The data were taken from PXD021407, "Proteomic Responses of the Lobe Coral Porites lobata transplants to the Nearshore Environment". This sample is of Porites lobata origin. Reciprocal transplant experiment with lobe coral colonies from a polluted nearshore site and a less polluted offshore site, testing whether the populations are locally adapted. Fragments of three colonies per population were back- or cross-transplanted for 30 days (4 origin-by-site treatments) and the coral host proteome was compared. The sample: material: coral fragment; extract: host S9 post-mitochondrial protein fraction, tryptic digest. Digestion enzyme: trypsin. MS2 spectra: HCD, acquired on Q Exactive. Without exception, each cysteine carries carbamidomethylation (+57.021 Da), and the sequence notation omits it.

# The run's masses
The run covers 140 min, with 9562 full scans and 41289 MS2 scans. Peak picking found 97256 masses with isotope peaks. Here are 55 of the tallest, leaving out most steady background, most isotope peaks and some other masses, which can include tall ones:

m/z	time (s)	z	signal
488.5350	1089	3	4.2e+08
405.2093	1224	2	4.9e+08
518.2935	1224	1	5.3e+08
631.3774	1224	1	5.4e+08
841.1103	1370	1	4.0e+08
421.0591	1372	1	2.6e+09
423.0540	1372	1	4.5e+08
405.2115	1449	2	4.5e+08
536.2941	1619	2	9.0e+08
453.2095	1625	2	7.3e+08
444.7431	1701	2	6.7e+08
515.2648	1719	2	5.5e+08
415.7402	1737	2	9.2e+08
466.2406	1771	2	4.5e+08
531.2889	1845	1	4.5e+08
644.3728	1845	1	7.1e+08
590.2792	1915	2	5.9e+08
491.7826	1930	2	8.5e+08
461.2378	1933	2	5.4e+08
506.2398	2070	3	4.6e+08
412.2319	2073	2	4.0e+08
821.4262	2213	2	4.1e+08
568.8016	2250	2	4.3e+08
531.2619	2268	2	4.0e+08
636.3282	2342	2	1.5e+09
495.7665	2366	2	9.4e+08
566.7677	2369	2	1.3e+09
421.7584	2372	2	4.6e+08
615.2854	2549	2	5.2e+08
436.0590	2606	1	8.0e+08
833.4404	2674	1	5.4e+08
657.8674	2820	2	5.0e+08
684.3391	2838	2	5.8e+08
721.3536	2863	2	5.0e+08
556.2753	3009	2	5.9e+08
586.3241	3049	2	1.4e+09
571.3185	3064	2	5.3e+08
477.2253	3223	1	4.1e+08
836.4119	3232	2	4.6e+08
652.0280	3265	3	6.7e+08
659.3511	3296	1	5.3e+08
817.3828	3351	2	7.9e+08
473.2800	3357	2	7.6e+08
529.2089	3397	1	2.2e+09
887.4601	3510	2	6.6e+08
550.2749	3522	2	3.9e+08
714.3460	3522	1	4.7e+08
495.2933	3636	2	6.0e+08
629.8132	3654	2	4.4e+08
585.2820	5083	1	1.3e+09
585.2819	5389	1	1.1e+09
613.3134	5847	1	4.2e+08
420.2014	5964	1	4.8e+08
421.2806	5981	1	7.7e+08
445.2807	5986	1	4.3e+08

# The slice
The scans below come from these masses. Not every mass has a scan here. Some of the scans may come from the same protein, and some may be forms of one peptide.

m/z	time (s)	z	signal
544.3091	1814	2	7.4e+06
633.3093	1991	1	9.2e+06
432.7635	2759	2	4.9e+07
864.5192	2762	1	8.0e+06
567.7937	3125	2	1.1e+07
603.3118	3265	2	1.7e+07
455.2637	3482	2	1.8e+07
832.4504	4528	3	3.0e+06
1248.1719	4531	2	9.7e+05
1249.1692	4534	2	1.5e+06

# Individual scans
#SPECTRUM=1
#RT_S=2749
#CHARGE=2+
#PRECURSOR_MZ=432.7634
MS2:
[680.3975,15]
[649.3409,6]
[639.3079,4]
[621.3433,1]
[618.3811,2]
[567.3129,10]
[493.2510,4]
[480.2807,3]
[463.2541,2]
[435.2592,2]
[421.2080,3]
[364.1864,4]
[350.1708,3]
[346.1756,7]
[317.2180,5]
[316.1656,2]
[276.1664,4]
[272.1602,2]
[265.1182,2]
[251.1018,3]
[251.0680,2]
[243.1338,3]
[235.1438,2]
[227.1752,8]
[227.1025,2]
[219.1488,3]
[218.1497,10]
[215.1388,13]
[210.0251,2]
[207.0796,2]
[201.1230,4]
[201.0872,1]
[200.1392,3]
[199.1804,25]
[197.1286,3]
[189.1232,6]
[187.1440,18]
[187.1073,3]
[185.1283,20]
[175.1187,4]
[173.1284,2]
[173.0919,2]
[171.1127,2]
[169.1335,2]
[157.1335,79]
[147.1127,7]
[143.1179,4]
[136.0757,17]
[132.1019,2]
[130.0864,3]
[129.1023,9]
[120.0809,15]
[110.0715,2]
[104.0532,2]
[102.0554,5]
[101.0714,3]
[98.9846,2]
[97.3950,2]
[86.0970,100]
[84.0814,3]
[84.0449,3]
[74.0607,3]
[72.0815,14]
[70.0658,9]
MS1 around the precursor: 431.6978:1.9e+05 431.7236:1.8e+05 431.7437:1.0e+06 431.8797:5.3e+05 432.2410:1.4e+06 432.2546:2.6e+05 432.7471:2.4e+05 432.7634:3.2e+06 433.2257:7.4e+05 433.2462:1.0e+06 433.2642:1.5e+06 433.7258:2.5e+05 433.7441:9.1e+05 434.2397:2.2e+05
Rank 1: AILSYVAK [0.95]
From: glutathione transferase (PLOB_00030717, A0ABN8RZH2)
Fragment matches:
m/z 147.1127: y1
m/z 218.1497: y2
m/z 317.2180: y3
m/z 480.2807: y4
m/z 567.3129: y5
m/z 680.3975: y6
m/z 185.1283: b2
m/z 129.1023: y1-18
m/z 130.0864: y1-17
m/z 200.1392: y2-18
m/z 201.1230: y2-17
m/z 463.2541: y4-17
m/z 157.1335: a2
m/z 143.1179: int. VA-28
m/z 171.1127: int. VA
m/z 199.1804: int. IL-28
m/z 227.1752: int. IL
m/z 251.1018: int. SY
m/z 346.1756: int. LSY-18
m/z 350.1708: int. SYV
m/z 364.1864: int. LSY
m/z 421.2080: int. SYVA
m/z 72.0815: imm. V
m/z 84.0814: imm. K-17
m/z 86.0970: imm. L/I
m/z 136.0757: imm. Y

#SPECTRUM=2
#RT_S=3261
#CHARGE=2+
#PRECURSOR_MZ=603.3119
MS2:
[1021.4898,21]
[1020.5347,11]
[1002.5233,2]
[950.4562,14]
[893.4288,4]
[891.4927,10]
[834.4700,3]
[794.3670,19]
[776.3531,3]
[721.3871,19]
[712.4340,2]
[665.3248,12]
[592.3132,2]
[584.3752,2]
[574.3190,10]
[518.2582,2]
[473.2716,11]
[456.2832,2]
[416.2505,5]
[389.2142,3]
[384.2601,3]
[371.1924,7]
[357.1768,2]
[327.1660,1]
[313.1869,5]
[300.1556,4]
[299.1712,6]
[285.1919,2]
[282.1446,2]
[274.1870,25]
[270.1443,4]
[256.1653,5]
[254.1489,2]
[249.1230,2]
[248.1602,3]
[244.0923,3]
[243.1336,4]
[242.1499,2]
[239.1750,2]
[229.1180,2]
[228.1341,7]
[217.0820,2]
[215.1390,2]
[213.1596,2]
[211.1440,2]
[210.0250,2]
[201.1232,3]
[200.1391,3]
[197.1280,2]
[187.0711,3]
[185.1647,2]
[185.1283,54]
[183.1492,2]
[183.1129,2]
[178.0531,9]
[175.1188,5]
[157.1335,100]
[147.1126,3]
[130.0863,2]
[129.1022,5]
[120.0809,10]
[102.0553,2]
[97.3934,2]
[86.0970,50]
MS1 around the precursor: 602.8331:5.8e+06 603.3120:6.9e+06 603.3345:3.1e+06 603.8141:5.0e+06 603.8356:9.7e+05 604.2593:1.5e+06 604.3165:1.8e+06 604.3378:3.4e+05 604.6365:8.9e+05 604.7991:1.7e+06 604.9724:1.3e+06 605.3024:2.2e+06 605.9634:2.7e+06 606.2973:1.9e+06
Rank 1: AIAGVEFEDVR [0.99]
From: glutathione transferase (PLOB_00030717, A0ABN8RZH2)
Fragment matches:
m/z 175.1188: y1
m/z 274.1870: y2
m/z 389.2142: y3
m/z 518.2582: y4
m/z 665.3248: y5
m/z 794.3670: y6
m/z 893.4288: y7
m/z 950.4562: y8
m/z 1021.4898: y9
m/z 185.1283: b2
m/z 256.1653: b3
m/z 313.1869: b4
m/z 776.3531: y6-18
m/z 157.1335: a2
m/z 285.1919: a4
m/z 201.1232: int. VE-28
m/z 228.1341: int. AGV
m/z 229.1180: int. VE
m/z 242.1499: int. IAG
m/z 357.1768: int. AGVE
m/z 86.0970: imm. L/I
m/z 102.0553: imm. E
m/z 120.0809: imm. F

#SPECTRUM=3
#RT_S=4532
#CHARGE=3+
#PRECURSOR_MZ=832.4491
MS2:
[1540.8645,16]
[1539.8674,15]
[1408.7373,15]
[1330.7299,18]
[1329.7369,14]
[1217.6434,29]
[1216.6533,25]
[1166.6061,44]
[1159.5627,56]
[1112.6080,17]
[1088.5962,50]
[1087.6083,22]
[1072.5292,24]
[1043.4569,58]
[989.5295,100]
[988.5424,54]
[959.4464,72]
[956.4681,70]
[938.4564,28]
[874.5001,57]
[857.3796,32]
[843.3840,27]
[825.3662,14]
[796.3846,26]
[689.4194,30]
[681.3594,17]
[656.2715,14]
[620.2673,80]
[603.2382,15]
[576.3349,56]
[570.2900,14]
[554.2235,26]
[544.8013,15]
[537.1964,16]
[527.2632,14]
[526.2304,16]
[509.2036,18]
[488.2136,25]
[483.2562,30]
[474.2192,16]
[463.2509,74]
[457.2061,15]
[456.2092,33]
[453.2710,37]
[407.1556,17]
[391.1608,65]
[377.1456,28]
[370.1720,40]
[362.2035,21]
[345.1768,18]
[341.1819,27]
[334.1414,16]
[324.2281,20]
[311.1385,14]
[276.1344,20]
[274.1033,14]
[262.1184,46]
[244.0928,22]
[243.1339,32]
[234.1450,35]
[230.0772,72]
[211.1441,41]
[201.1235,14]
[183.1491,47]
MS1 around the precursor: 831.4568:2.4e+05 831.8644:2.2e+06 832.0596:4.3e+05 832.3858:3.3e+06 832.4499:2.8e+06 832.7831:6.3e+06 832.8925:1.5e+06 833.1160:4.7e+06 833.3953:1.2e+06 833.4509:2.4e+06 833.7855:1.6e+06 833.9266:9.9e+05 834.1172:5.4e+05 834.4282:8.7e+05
Rank 1: ESGLSPSGQLPILEVNGQILTQSK [0.99]
From: glutathione transferase (PLOB_00030717, A0ABN8RZH2)
Fragment matches:
m/z 234.1450: y2
m/z 362.2035: y3
m/z 463.2509: y4
m/z 576.3349: y5
m/z 689.4194: y6
m/z 874.5001: y8
m/z 988.5424: y9
m/z 1087.6083: y10
m/z 1216.6533: y11
m/z 1329.7369: y12
m/z 1539.8674: y14
m/z 274.1033: b3
m/z 474.2192: b5
m/z 843.3840: b9
m/z 956.4681: b10
m/z 1166.6061: b12
m/z 1408.7373: b14
m/z 345.1768: y3-17
m/z 456.2092: b5-18
m/z 825.3662: b9-18
m/z 938.4564: b10-18
m/z 324.2281: int. LPI
m/z 370.1720: int. PSGQ
m/z 453.2710: int. PILE
m/z 483.2562: int. PSGQL
m/z 1330.7299: y12 isotope
m/z 1540.8645: y14 isotope

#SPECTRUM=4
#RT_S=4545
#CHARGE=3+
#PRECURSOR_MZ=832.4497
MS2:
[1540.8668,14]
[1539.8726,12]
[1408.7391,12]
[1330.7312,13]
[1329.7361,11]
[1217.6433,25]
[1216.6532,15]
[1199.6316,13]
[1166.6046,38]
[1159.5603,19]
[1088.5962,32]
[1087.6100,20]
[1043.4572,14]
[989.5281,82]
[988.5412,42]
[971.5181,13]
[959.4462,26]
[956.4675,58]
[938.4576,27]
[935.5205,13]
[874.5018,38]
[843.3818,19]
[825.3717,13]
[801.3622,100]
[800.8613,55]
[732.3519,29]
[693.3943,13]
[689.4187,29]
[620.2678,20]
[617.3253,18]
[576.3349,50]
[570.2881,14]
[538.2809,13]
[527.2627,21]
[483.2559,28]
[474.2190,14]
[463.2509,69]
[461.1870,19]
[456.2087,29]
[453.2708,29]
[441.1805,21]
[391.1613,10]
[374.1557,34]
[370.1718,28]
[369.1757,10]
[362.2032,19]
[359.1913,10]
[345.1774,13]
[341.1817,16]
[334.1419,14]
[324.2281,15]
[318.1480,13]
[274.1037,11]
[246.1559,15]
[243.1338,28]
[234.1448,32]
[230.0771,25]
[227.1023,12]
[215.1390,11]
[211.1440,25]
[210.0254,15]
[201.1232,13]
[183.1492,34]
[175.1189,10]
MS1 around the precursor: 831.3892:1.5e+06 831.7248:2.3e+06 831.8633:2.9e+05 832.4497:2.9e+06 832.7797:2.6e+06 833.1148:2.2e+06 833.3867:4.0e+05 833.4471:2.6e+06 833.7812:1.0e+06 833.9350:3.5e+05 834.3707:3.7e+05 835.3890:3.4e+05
Same precursor as scan 3 and at about the same time. Recurring here: scan 3's y5, y6, y8, y9, y10, y11, y12 and y14.
Rank 1: ESGLSPSGQLPILEVNGQILTQSK [0.99]
From: glutathione transferase (PLOB_00030717, A0ABN8RZH2)
Fragment matches:
m/z 234.1448: y2
m/z 362.2032: y3
m/z 463.2509: y4
m/z 576.3349: y5
m/z 689.4187: y6
m/z 874.5018: y8
m/z 988.5412: y9
m/z 1087.6100: y10
m/z 1216.6532: y11
m/z 1329.7361: y12
m/z 1539.8726: y14
m/z 274.1037: b3
m/z 474.2190: b5
m/z 843.3818: b9
m/z 956.4675: b10
m/z 1166.6046: b12
m/z 1408.7391: b14
m/z 345.1774: y3-17
m/z 971.5181: y9-17
m/z 1199.6316: y11-17
m/z 369.1757: b4-18
m/z 456.2087: b5-18
m/z 825.3717: b9-18
m/z 938.4576: b10-18
m/z 324.2281: int. LPI
m/z 370.1718: int. PSGQ
m/z 453.2708: int. PILE
m/z 483.2559: int. PSGQL
m/z 1330.7312: y12 isotope
m/z 1540.8668: y14 isotope

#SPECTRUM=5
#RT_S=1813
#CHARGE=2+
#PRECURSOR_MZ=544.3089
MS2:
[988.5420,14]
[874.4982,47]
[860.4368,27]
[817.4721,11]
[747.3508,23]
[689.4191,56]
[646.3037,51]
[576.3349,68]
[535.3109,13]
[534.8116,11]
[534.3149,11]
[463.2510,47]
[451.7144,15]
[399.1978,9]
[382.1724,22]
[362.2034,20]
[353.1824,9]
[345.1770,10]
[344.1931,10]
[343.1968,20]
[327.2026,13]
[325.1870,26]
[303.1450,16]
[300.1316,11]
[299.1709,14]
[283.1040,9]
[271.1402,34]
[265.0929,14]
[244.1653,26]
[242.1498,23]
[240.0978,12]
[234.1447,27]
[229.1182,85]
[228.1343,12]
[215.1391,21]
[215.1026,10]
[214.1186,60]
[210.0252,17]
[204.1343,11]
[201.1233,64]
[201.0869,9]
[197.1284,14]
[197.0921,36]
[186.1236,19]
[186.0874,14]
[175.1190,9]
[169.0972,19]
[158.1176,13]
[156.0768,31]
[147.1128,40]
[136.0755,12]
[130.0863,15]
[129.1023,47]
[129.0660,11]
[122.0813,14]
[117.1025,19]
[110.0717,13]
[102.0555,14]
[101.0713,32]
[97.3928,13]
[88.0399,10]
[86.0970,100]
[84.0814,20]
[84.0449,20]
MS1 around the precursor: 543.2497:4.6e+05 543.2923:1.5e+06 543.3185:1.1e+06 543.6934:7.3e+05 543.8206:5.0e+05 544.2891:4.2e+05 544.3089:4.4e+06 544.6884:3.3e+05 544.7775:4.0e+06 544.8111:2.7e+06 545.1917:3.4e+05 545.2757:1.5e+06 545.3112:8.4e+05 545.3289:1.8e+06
Compared with scan 3, the neutral mass is about 1407.72 Da lighter. Shared peaks include that scan's y2, y3, y4, y5, y6, y8 and y9.
Rank 1: VNGQILTQSK [0.99]
From: glutathione transferase (PLOB_00030717, A0ABN8RZH2)
Fragment matches:
m/z 147.1128: y1
m/z 234.1447: y2
m/z 362.2034: y3
m/z 463.2510: y4
m/z 576.3349: y5
m/z 689.4191: y6
m/z 817.4721: y7
m/z 874.4982: y8
m/z 988.5420: y9
m/z 214.1186: b2
m/z 271.1402: b3
m/z 399.1978: b4
m/z 129.1023: y1-18
m/z 130.0863: y1-17
m/z 344.1931: y3-18
m/z 345.1770: y3-17
m/z 197.0921: b2-17
m/z 382.1724: b4-17
m/z 186.1236: a2
m/z 186.0874: int. GQ
m/z 197.1284: int. LT-18
m/z 215.1391: int. LT
m/z 242.1498: int. QI
m/z 299.1709: int. GQI
m/z 300.1316: int. NGQ
m/z 325.1870: int. LTQ-18
m/z 343.1968: int. LTQ
m/z 84.0449: imm. Q-17
m/z 84.0814: imm. K-17
m/z 86.0970: imm. L/I
m/z 101.0713: imm. Q

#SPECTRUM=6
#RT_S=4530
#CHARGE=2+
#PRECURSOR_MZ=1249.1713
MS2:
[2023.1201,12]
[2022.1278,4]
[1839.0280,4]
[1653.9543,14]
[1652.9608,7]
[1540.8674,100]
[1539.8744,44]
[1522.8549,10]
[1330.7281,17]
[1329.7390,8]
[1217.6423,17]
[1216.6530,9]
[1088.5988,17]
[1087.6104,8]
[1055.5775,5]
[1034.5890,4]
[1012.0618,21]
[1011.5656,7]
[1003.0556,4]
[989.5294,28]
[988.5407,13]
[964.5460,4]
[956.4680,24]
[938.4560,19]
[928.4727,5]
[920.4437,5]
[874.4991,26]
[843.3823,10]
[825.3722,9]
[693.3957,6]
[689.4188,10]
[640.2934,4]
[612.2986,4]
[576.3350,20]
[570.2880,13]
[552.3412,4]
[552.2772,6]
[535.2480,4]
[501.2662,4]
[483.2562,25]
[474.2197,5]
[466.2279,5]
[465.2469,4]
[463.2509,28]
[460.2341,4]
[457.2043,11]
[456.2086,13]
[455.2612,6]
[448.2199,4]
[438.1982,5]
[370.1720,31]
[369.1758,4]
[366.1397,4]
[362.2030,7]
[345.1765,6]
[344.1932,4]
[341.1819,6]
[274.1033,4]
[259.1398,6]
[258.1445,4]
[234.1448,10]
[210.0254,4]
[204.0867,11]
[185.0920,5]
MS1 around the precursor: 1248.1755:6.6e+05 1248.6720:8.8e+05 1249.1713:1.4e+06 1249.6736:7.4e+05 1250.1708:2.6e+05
Rank 1: ESGLSPSGQLPILEVN[Deamidated]GQILTQSK via the M+1 peak [0.85]
From: glutathione transferase (PLOB_00030717, A0ABN8RZH2)
Fragment matches:
m/z 234.1448: y2
m/z 362.2030: y3
m/z 463.2509: y4
m/z 576.3350: y5
m/z 689.4188: y6
m/z 874.4991: y8
m/z 989.5294: y9
m/z 1088.5988: y10
m/z 1217.6423: y11
m/z 1330.7281: y12
m/z 1540.8674: y14
m/z 1653.9543: y15
m/z 1839.0280: y17
m/z 2023.1201: y19
m/z 1012.0618: y19^2+
m/z 1055.5775: y20^2+
m/z 274.1033: b3
m/z 474.2197: b5
m/z 843.3823: b9
m/z 956.4680: b10
m/z 344.1932: y3-18
m/z 345.1765: y3-17
m/z 1522.8549: y14-18
m/z 1003.0556: y19-18^2+
m/z 369.1758: b4-18
m/z 456.2086: b5-18
m/z 640.2934: b7-18
m/z 825.3722: b9-18
m/z 938.4560: b10-18
m/z 928.4727: a10
m/z 185.0920: int. SP
m/z 258.1445: int. SGL
m/z 370.1720: int. PSGQ
m/z 483.2562: int. PSGQL
m/z 552.3412: int. PILEV

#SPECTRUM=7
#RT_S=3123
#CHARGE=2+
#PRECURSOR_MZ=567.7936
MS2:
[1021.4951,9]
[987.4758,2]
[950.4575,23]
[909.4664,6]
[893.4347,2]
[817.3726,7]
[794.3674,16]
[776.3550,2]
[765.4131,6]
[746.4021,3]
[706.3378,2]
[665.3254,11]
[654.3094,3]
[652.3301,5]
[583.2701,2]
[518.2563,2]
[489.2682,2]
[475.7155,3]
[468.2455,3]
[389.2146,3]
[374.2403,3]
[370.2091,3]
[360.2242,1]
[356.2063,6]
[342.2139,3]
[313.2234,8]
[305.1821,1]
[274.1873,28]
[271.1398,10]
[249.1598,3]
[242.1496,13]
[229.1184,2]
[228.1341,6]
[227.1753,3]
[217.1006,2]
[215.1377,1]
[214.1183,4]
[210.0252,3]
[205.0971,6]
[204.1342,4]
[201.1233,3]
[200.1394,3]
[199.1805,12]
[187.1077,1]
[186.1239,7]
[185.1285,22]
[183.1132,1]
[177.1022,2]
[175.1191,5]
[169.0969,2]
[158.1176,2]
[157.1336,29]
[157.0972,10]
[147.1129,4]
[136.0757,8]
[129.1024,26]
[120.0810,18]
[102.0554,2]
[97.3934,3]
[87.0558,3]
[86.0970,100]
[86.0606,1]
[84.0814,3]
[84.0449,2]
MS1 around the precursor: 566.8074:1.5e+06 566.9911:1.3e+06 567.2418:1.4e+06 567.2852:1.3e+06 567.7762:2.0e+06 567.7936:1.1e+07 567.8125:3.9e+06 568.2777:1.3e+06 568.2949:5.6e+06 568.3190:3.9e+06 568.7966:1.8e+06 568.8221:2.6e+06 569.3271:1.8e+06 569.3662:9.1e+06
Against scan 2, this peptide measures about 71.04 Da lighter. The peaks in common include that scan's y2, y3, y4, y5, y6, y7, y8 and y9. Shifted by that mass: scan 2's b3 to 185.1285 (b2 here), b4 to 242.1496 (b3 here).
Rank 1: IAGVEFEDVR [0.99]
From: glutathione transferase (PLOB_00030717, A0ABN8RZH2)
Fragment matches:
m/z 175.1191: y1
m/z 274.1873: y2
m/z 389.2146: y3
m/z 518.2563: y4
m/z 665.3254: y5
m/z 794.3674: y6
m/z 893.4347: y7
m/z 950.4575: y8
m/z 1021.4951: y9
m/z 185.1285: b2
m/z 242.1496: b3
m/z 776.3550: y6-18
m/z 157.1336: a2
m/z 129.1024: int. GV-28
m/z 157.0972: int. GV
m/z 201.1233: int. VE-28
m/z 228.1341: int. AGV
m/z 229.1184: int. VE
m/z 84.0449: imm. E-18
m/z 86.0970: imm. L/I
m/z 102.0554: imm. E
m/z 120.0810: imm. F

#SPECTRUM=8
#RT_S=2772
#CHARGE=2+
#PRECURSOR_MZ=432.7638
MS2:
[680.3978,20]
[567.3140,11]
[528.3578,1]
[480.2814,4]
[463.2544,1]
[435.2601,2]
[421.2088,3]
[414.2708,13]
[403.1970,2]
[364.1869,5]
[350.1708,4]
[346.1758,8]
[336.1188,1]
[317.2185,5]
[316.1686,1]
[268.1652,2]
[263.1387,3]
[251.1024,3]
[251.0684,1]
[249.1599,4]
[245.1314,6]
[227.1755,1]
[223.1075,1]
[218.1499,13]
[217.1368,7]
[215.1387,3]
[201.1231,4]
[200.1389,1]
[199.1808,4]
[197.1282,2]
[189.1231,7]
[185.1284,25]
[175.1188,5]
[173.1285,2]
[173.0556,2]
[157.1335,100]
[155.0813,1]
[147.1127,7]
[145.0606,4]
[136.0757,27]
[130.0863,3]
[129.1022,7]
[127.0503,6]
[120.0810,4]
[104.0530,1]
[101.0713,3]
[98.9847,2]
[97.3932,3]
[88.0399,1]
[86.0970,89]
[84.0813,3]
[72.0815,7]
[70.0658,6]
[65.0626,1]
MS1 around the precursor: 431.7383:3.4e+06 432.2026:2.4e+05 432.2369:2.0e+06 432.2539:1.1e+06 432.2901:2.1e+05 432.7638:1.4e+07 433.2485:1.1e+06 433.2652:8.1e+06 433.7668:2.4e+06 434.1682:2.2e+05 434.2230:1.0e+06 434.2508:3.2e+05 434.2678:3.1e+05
Same precursor as scan 1 and at about the same time. Recurring here: scan 1's b2, y1, y2, y3, y4, y5 and y6.
Rank 1: AILSYVAK [0.95]
From: glutathione transferase (PLOB_00030717, A0ABN8RZH2)
Fragment matches:
m/z 147.1127: y1
m/z 218.1499: y2
m/z 317.2185: y3
m/z 480.2814: y4
m/z 567.3140: y5
m/z 680.3978: y6
m/z 185.1284: b2
m/z 129.1022: y1-18
m/z 130.0863: y1-17
m/z 200.1389: y2-18
m/z 201.1231: y2-17
m/z 463.2544: y4-17
m/z 157.1335: a2
m/z 199.1808: int. IL-28
m/z 223.1075: int. SY-28
m/z 227.1755: int. IL
m/z 251.1024: int. SY
m/z 263.1387: int. YV
m/z 346.1758: int. LSY-18
m/z 350.1708: int. SYV
m/z 364.1869: int. LSY
m/z 421.2088: int. SYVA
m/z 72.0815: imm. V
m/z 84.0813: imm. K-17
m/z 86.0970: imm. L/I
m/z 136.0757: imm. Y

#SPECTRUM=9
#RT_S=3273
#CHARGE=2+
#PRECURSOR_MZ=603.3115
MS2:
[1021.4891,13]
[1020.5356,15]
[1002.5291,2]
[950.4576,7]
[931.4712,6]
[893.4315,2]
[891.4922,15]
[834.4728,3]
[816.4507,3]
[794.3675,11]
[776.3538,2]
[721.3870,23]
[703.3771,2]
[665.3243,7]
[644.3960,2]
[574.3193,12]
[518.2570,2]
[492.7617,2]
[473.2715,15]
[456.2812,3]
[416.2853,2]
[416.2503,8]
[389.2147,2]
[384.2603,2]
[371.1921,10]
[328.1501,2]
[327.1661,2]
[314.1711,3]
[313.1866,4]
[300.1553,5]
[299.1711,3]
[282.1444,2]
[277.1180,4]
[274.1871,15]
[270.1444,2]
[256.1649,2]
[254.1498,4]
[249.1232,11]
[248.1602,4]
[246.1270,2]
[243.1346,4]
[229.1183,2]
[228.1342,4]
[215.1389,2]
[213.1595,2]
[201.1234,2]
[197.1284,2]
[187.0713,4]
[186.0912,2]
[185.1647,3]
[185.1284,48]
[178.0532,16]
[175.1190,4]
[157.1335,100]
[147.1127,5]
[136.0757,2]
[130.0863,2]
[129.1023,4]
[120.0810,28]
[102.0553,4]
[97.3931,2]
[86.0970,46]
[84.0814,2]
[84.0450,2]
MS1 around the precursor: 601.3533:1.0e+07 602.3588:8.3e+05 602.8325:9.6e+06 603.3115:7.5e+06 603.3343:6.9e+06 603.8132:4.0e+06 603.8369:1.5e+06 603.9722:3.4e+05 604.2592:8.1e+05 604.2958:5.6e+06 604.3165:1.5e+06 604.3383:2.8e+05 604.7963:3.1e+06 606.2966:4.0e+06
The same precursor as scan 2 and at about the same time. The peaks in common include scan 2's y2, y3, y4, y5, y6, y7, y8 and y9.
Rank 1: AIAGVEFEDVR [0.99]
From: glutathione transferase (PLOB_00030717, A0ABN8RZH2)
Fragment matches:
m/z 175.1190: y1
m/z 274.1871: y2
m/z 389.2147: y3
m/z 518.2570: y4
m/z 665.3243: y5
m/z 794.3675: y6
m/z 893.4315: y7
m/z 950.4576: y8
m/z 1021.4891: y9
m/z 185.1284: b2
m/z 256.1649: b3
m/z 313.1866: b4
m/z 776.3538: y6-18
m/z 157.1335: a2
m/z 201.1234: int. VE-28
m/z 228.1342: int. AGV
m/z 229.1183: int. VE
m/z 249.1232: int. EF-28
m/z 277.1180: int. EF
m/z 84.0450: imm. E-18
m/z 86.0970: imm. L/I
m/z 102.0553: imm. E
m/z 120.0810: imm. F

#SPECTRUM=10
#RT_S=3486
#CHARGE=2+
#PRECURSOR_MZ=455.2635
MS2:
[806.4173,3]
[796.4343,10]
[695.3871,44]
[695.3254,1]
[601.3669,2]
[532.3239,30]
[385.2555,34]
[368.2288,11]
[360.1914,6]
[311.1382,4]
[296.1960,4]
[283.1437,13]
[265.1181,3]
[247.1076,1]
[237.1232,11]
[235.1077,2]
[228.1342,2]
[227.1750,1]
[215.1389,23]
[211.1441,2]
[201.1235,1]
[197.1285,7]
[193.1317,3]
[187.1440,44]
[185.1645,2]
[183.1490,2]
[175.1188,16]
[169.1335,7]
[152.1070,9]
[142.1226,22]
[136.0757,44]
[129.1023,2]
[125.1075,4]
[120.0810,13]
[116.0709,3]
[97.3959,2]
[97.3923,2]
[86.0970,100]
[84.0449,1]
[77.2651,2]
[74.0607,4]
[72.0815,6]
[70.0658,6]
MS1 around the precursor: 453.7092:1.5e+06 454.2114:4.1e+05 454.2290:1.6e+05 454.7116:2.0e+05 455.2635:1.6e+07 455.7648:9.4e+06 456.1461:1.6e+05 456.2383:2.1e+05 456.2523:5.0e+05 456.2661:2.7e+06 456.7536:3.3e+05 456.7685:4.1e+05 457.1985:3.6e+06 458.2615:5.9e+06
Rank 1: LTYFPIR [0.99]
From: glutathione transferase (PLOB_00030717, A0ABN8RZH2)
Fragment matches:
m/z 175.1188: y1
m/z 385.2555: y3
m/z 532.3239: y4
m/z 695.3871: y5
m/z 796.4343: y6
m/z 215.1389: b2
m/z 368.2288: y3-17
m/z 197.1285: b2-18
m/z 360.1914: b3-18
m/z 187.1440: a2
m/z 183.1490: int. PI-28
m/z 211.1441: int. PI
m/z 237.1232: int. TY-28
m/z 247.1076: int. TY-18
m/z 265.1181: int. TY
m/z 283.1437: int. YF-28
m/z 311.1382: int. YF
m/z 70.0658: imm. P
m/z 74.0607: imm. T
m/z 86.0970: imm. L/I
m/z 120.0810: imm. F
m/z 136.0757: imm. Y

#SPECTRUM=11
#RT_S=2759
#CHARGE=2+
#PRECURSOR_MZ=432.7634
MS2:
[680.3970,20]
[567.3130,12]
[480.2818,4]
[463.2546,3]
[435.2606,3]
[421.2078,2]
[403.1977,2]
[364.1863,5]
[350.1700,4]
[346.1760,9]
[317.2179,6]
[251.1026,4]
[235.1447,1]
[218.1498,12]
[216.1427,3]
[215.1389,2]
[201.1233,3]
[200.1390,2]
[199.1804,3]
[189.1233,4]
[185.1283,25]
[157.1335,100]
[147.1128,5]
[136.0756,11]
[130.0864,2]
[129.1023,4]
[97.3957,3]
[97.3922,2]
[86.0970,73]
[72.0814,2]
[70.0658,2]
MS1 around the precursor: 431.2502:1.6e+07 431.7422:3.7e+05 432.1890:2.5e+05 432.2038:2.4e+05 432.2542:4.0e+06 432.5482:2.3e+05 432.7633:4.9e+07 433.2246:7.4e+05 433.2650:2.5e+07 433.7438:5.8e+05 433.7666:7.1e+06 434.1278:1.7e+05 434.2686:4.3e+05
Same precursor as scan 1 and at about the same time. Recurring here: that scan's b2, y1, y2, y3, y4, y5 and y6.
Rank 1: AILSYVAK [0.95]
From: glutathione transferase (PLOB_00030717, A0ABN8RZH2)
Fragment matches:
m/z 147.1128: y1
m/z 218.1498: y2
m/z 317.2179: y3
m/z 480.2818: y4
m/z 567.3130: y5
m/z 680.3970: y6
m/z 185.1283: b2
m/z 129.1023: y1-18
m/z 130.0864: y1-17
m/z 200.1390: y2-18
m/z 201.1233: y2-17
m/z 463.2546: y4-17
m/z 157.1335: a2
m/z 251.1026: int. SY
m/z 346.1760: int. LSY-18
m/z 350.1700: int. SYV
m/z 364.1863: int. LSY
m/z 421.2078: int. SYVA
m/z 72.0814: imm. V
m/z 86.0970: imm. L/I
m/z 136.0756: imm. Y

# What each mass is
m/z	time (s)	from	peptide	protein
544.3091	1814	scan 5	VNGQILTQSK	glutathione transferase (A0ABN8RZH2)
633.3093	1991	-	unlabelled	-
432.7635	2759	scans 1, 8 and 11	AILSYVAK	glutathione transferase (A0ABN8RZH2)
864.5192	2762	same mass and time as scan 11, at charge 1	AILSYVAK	glutathione transferase (A0ABN8RZH2)
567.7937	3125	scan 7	IAGVEFEDVR	glutathione transferase (A0ABN8RZH2)
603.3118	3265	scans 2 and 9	AIAGVEFEDVR	glutathione transferase (A0ABN8RZH2)
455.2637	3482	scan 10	LTYFPIR	glutathione transferase (A0ABN8RZH2)
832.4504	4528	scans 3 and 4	ESGLSPSGQLPILEVNGQILTQSK	glutathione transferase (A0ABN8RZH2)
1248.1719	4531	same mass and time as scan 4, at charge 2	ESGLSPSGQLPILEVNGQILTQSK	glutathione transferase (A0ABN8RZH2)
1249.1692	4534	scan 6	ESGLSPSGQLPILEVN[Deamidated]GQILTQSK via the M+1 peak	glutathione transferase (A0ABN8RZH2)

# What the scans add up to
- Scans 1, 2, 3, 4, 5, 6, 7, 8, 9, 10 and 11: 6 peptides of glutathione transferase (PLOB_00030717, A0ABN8RZH2). These scans cover residues 159-165, 176-186 and 197-228 of its 276 residues.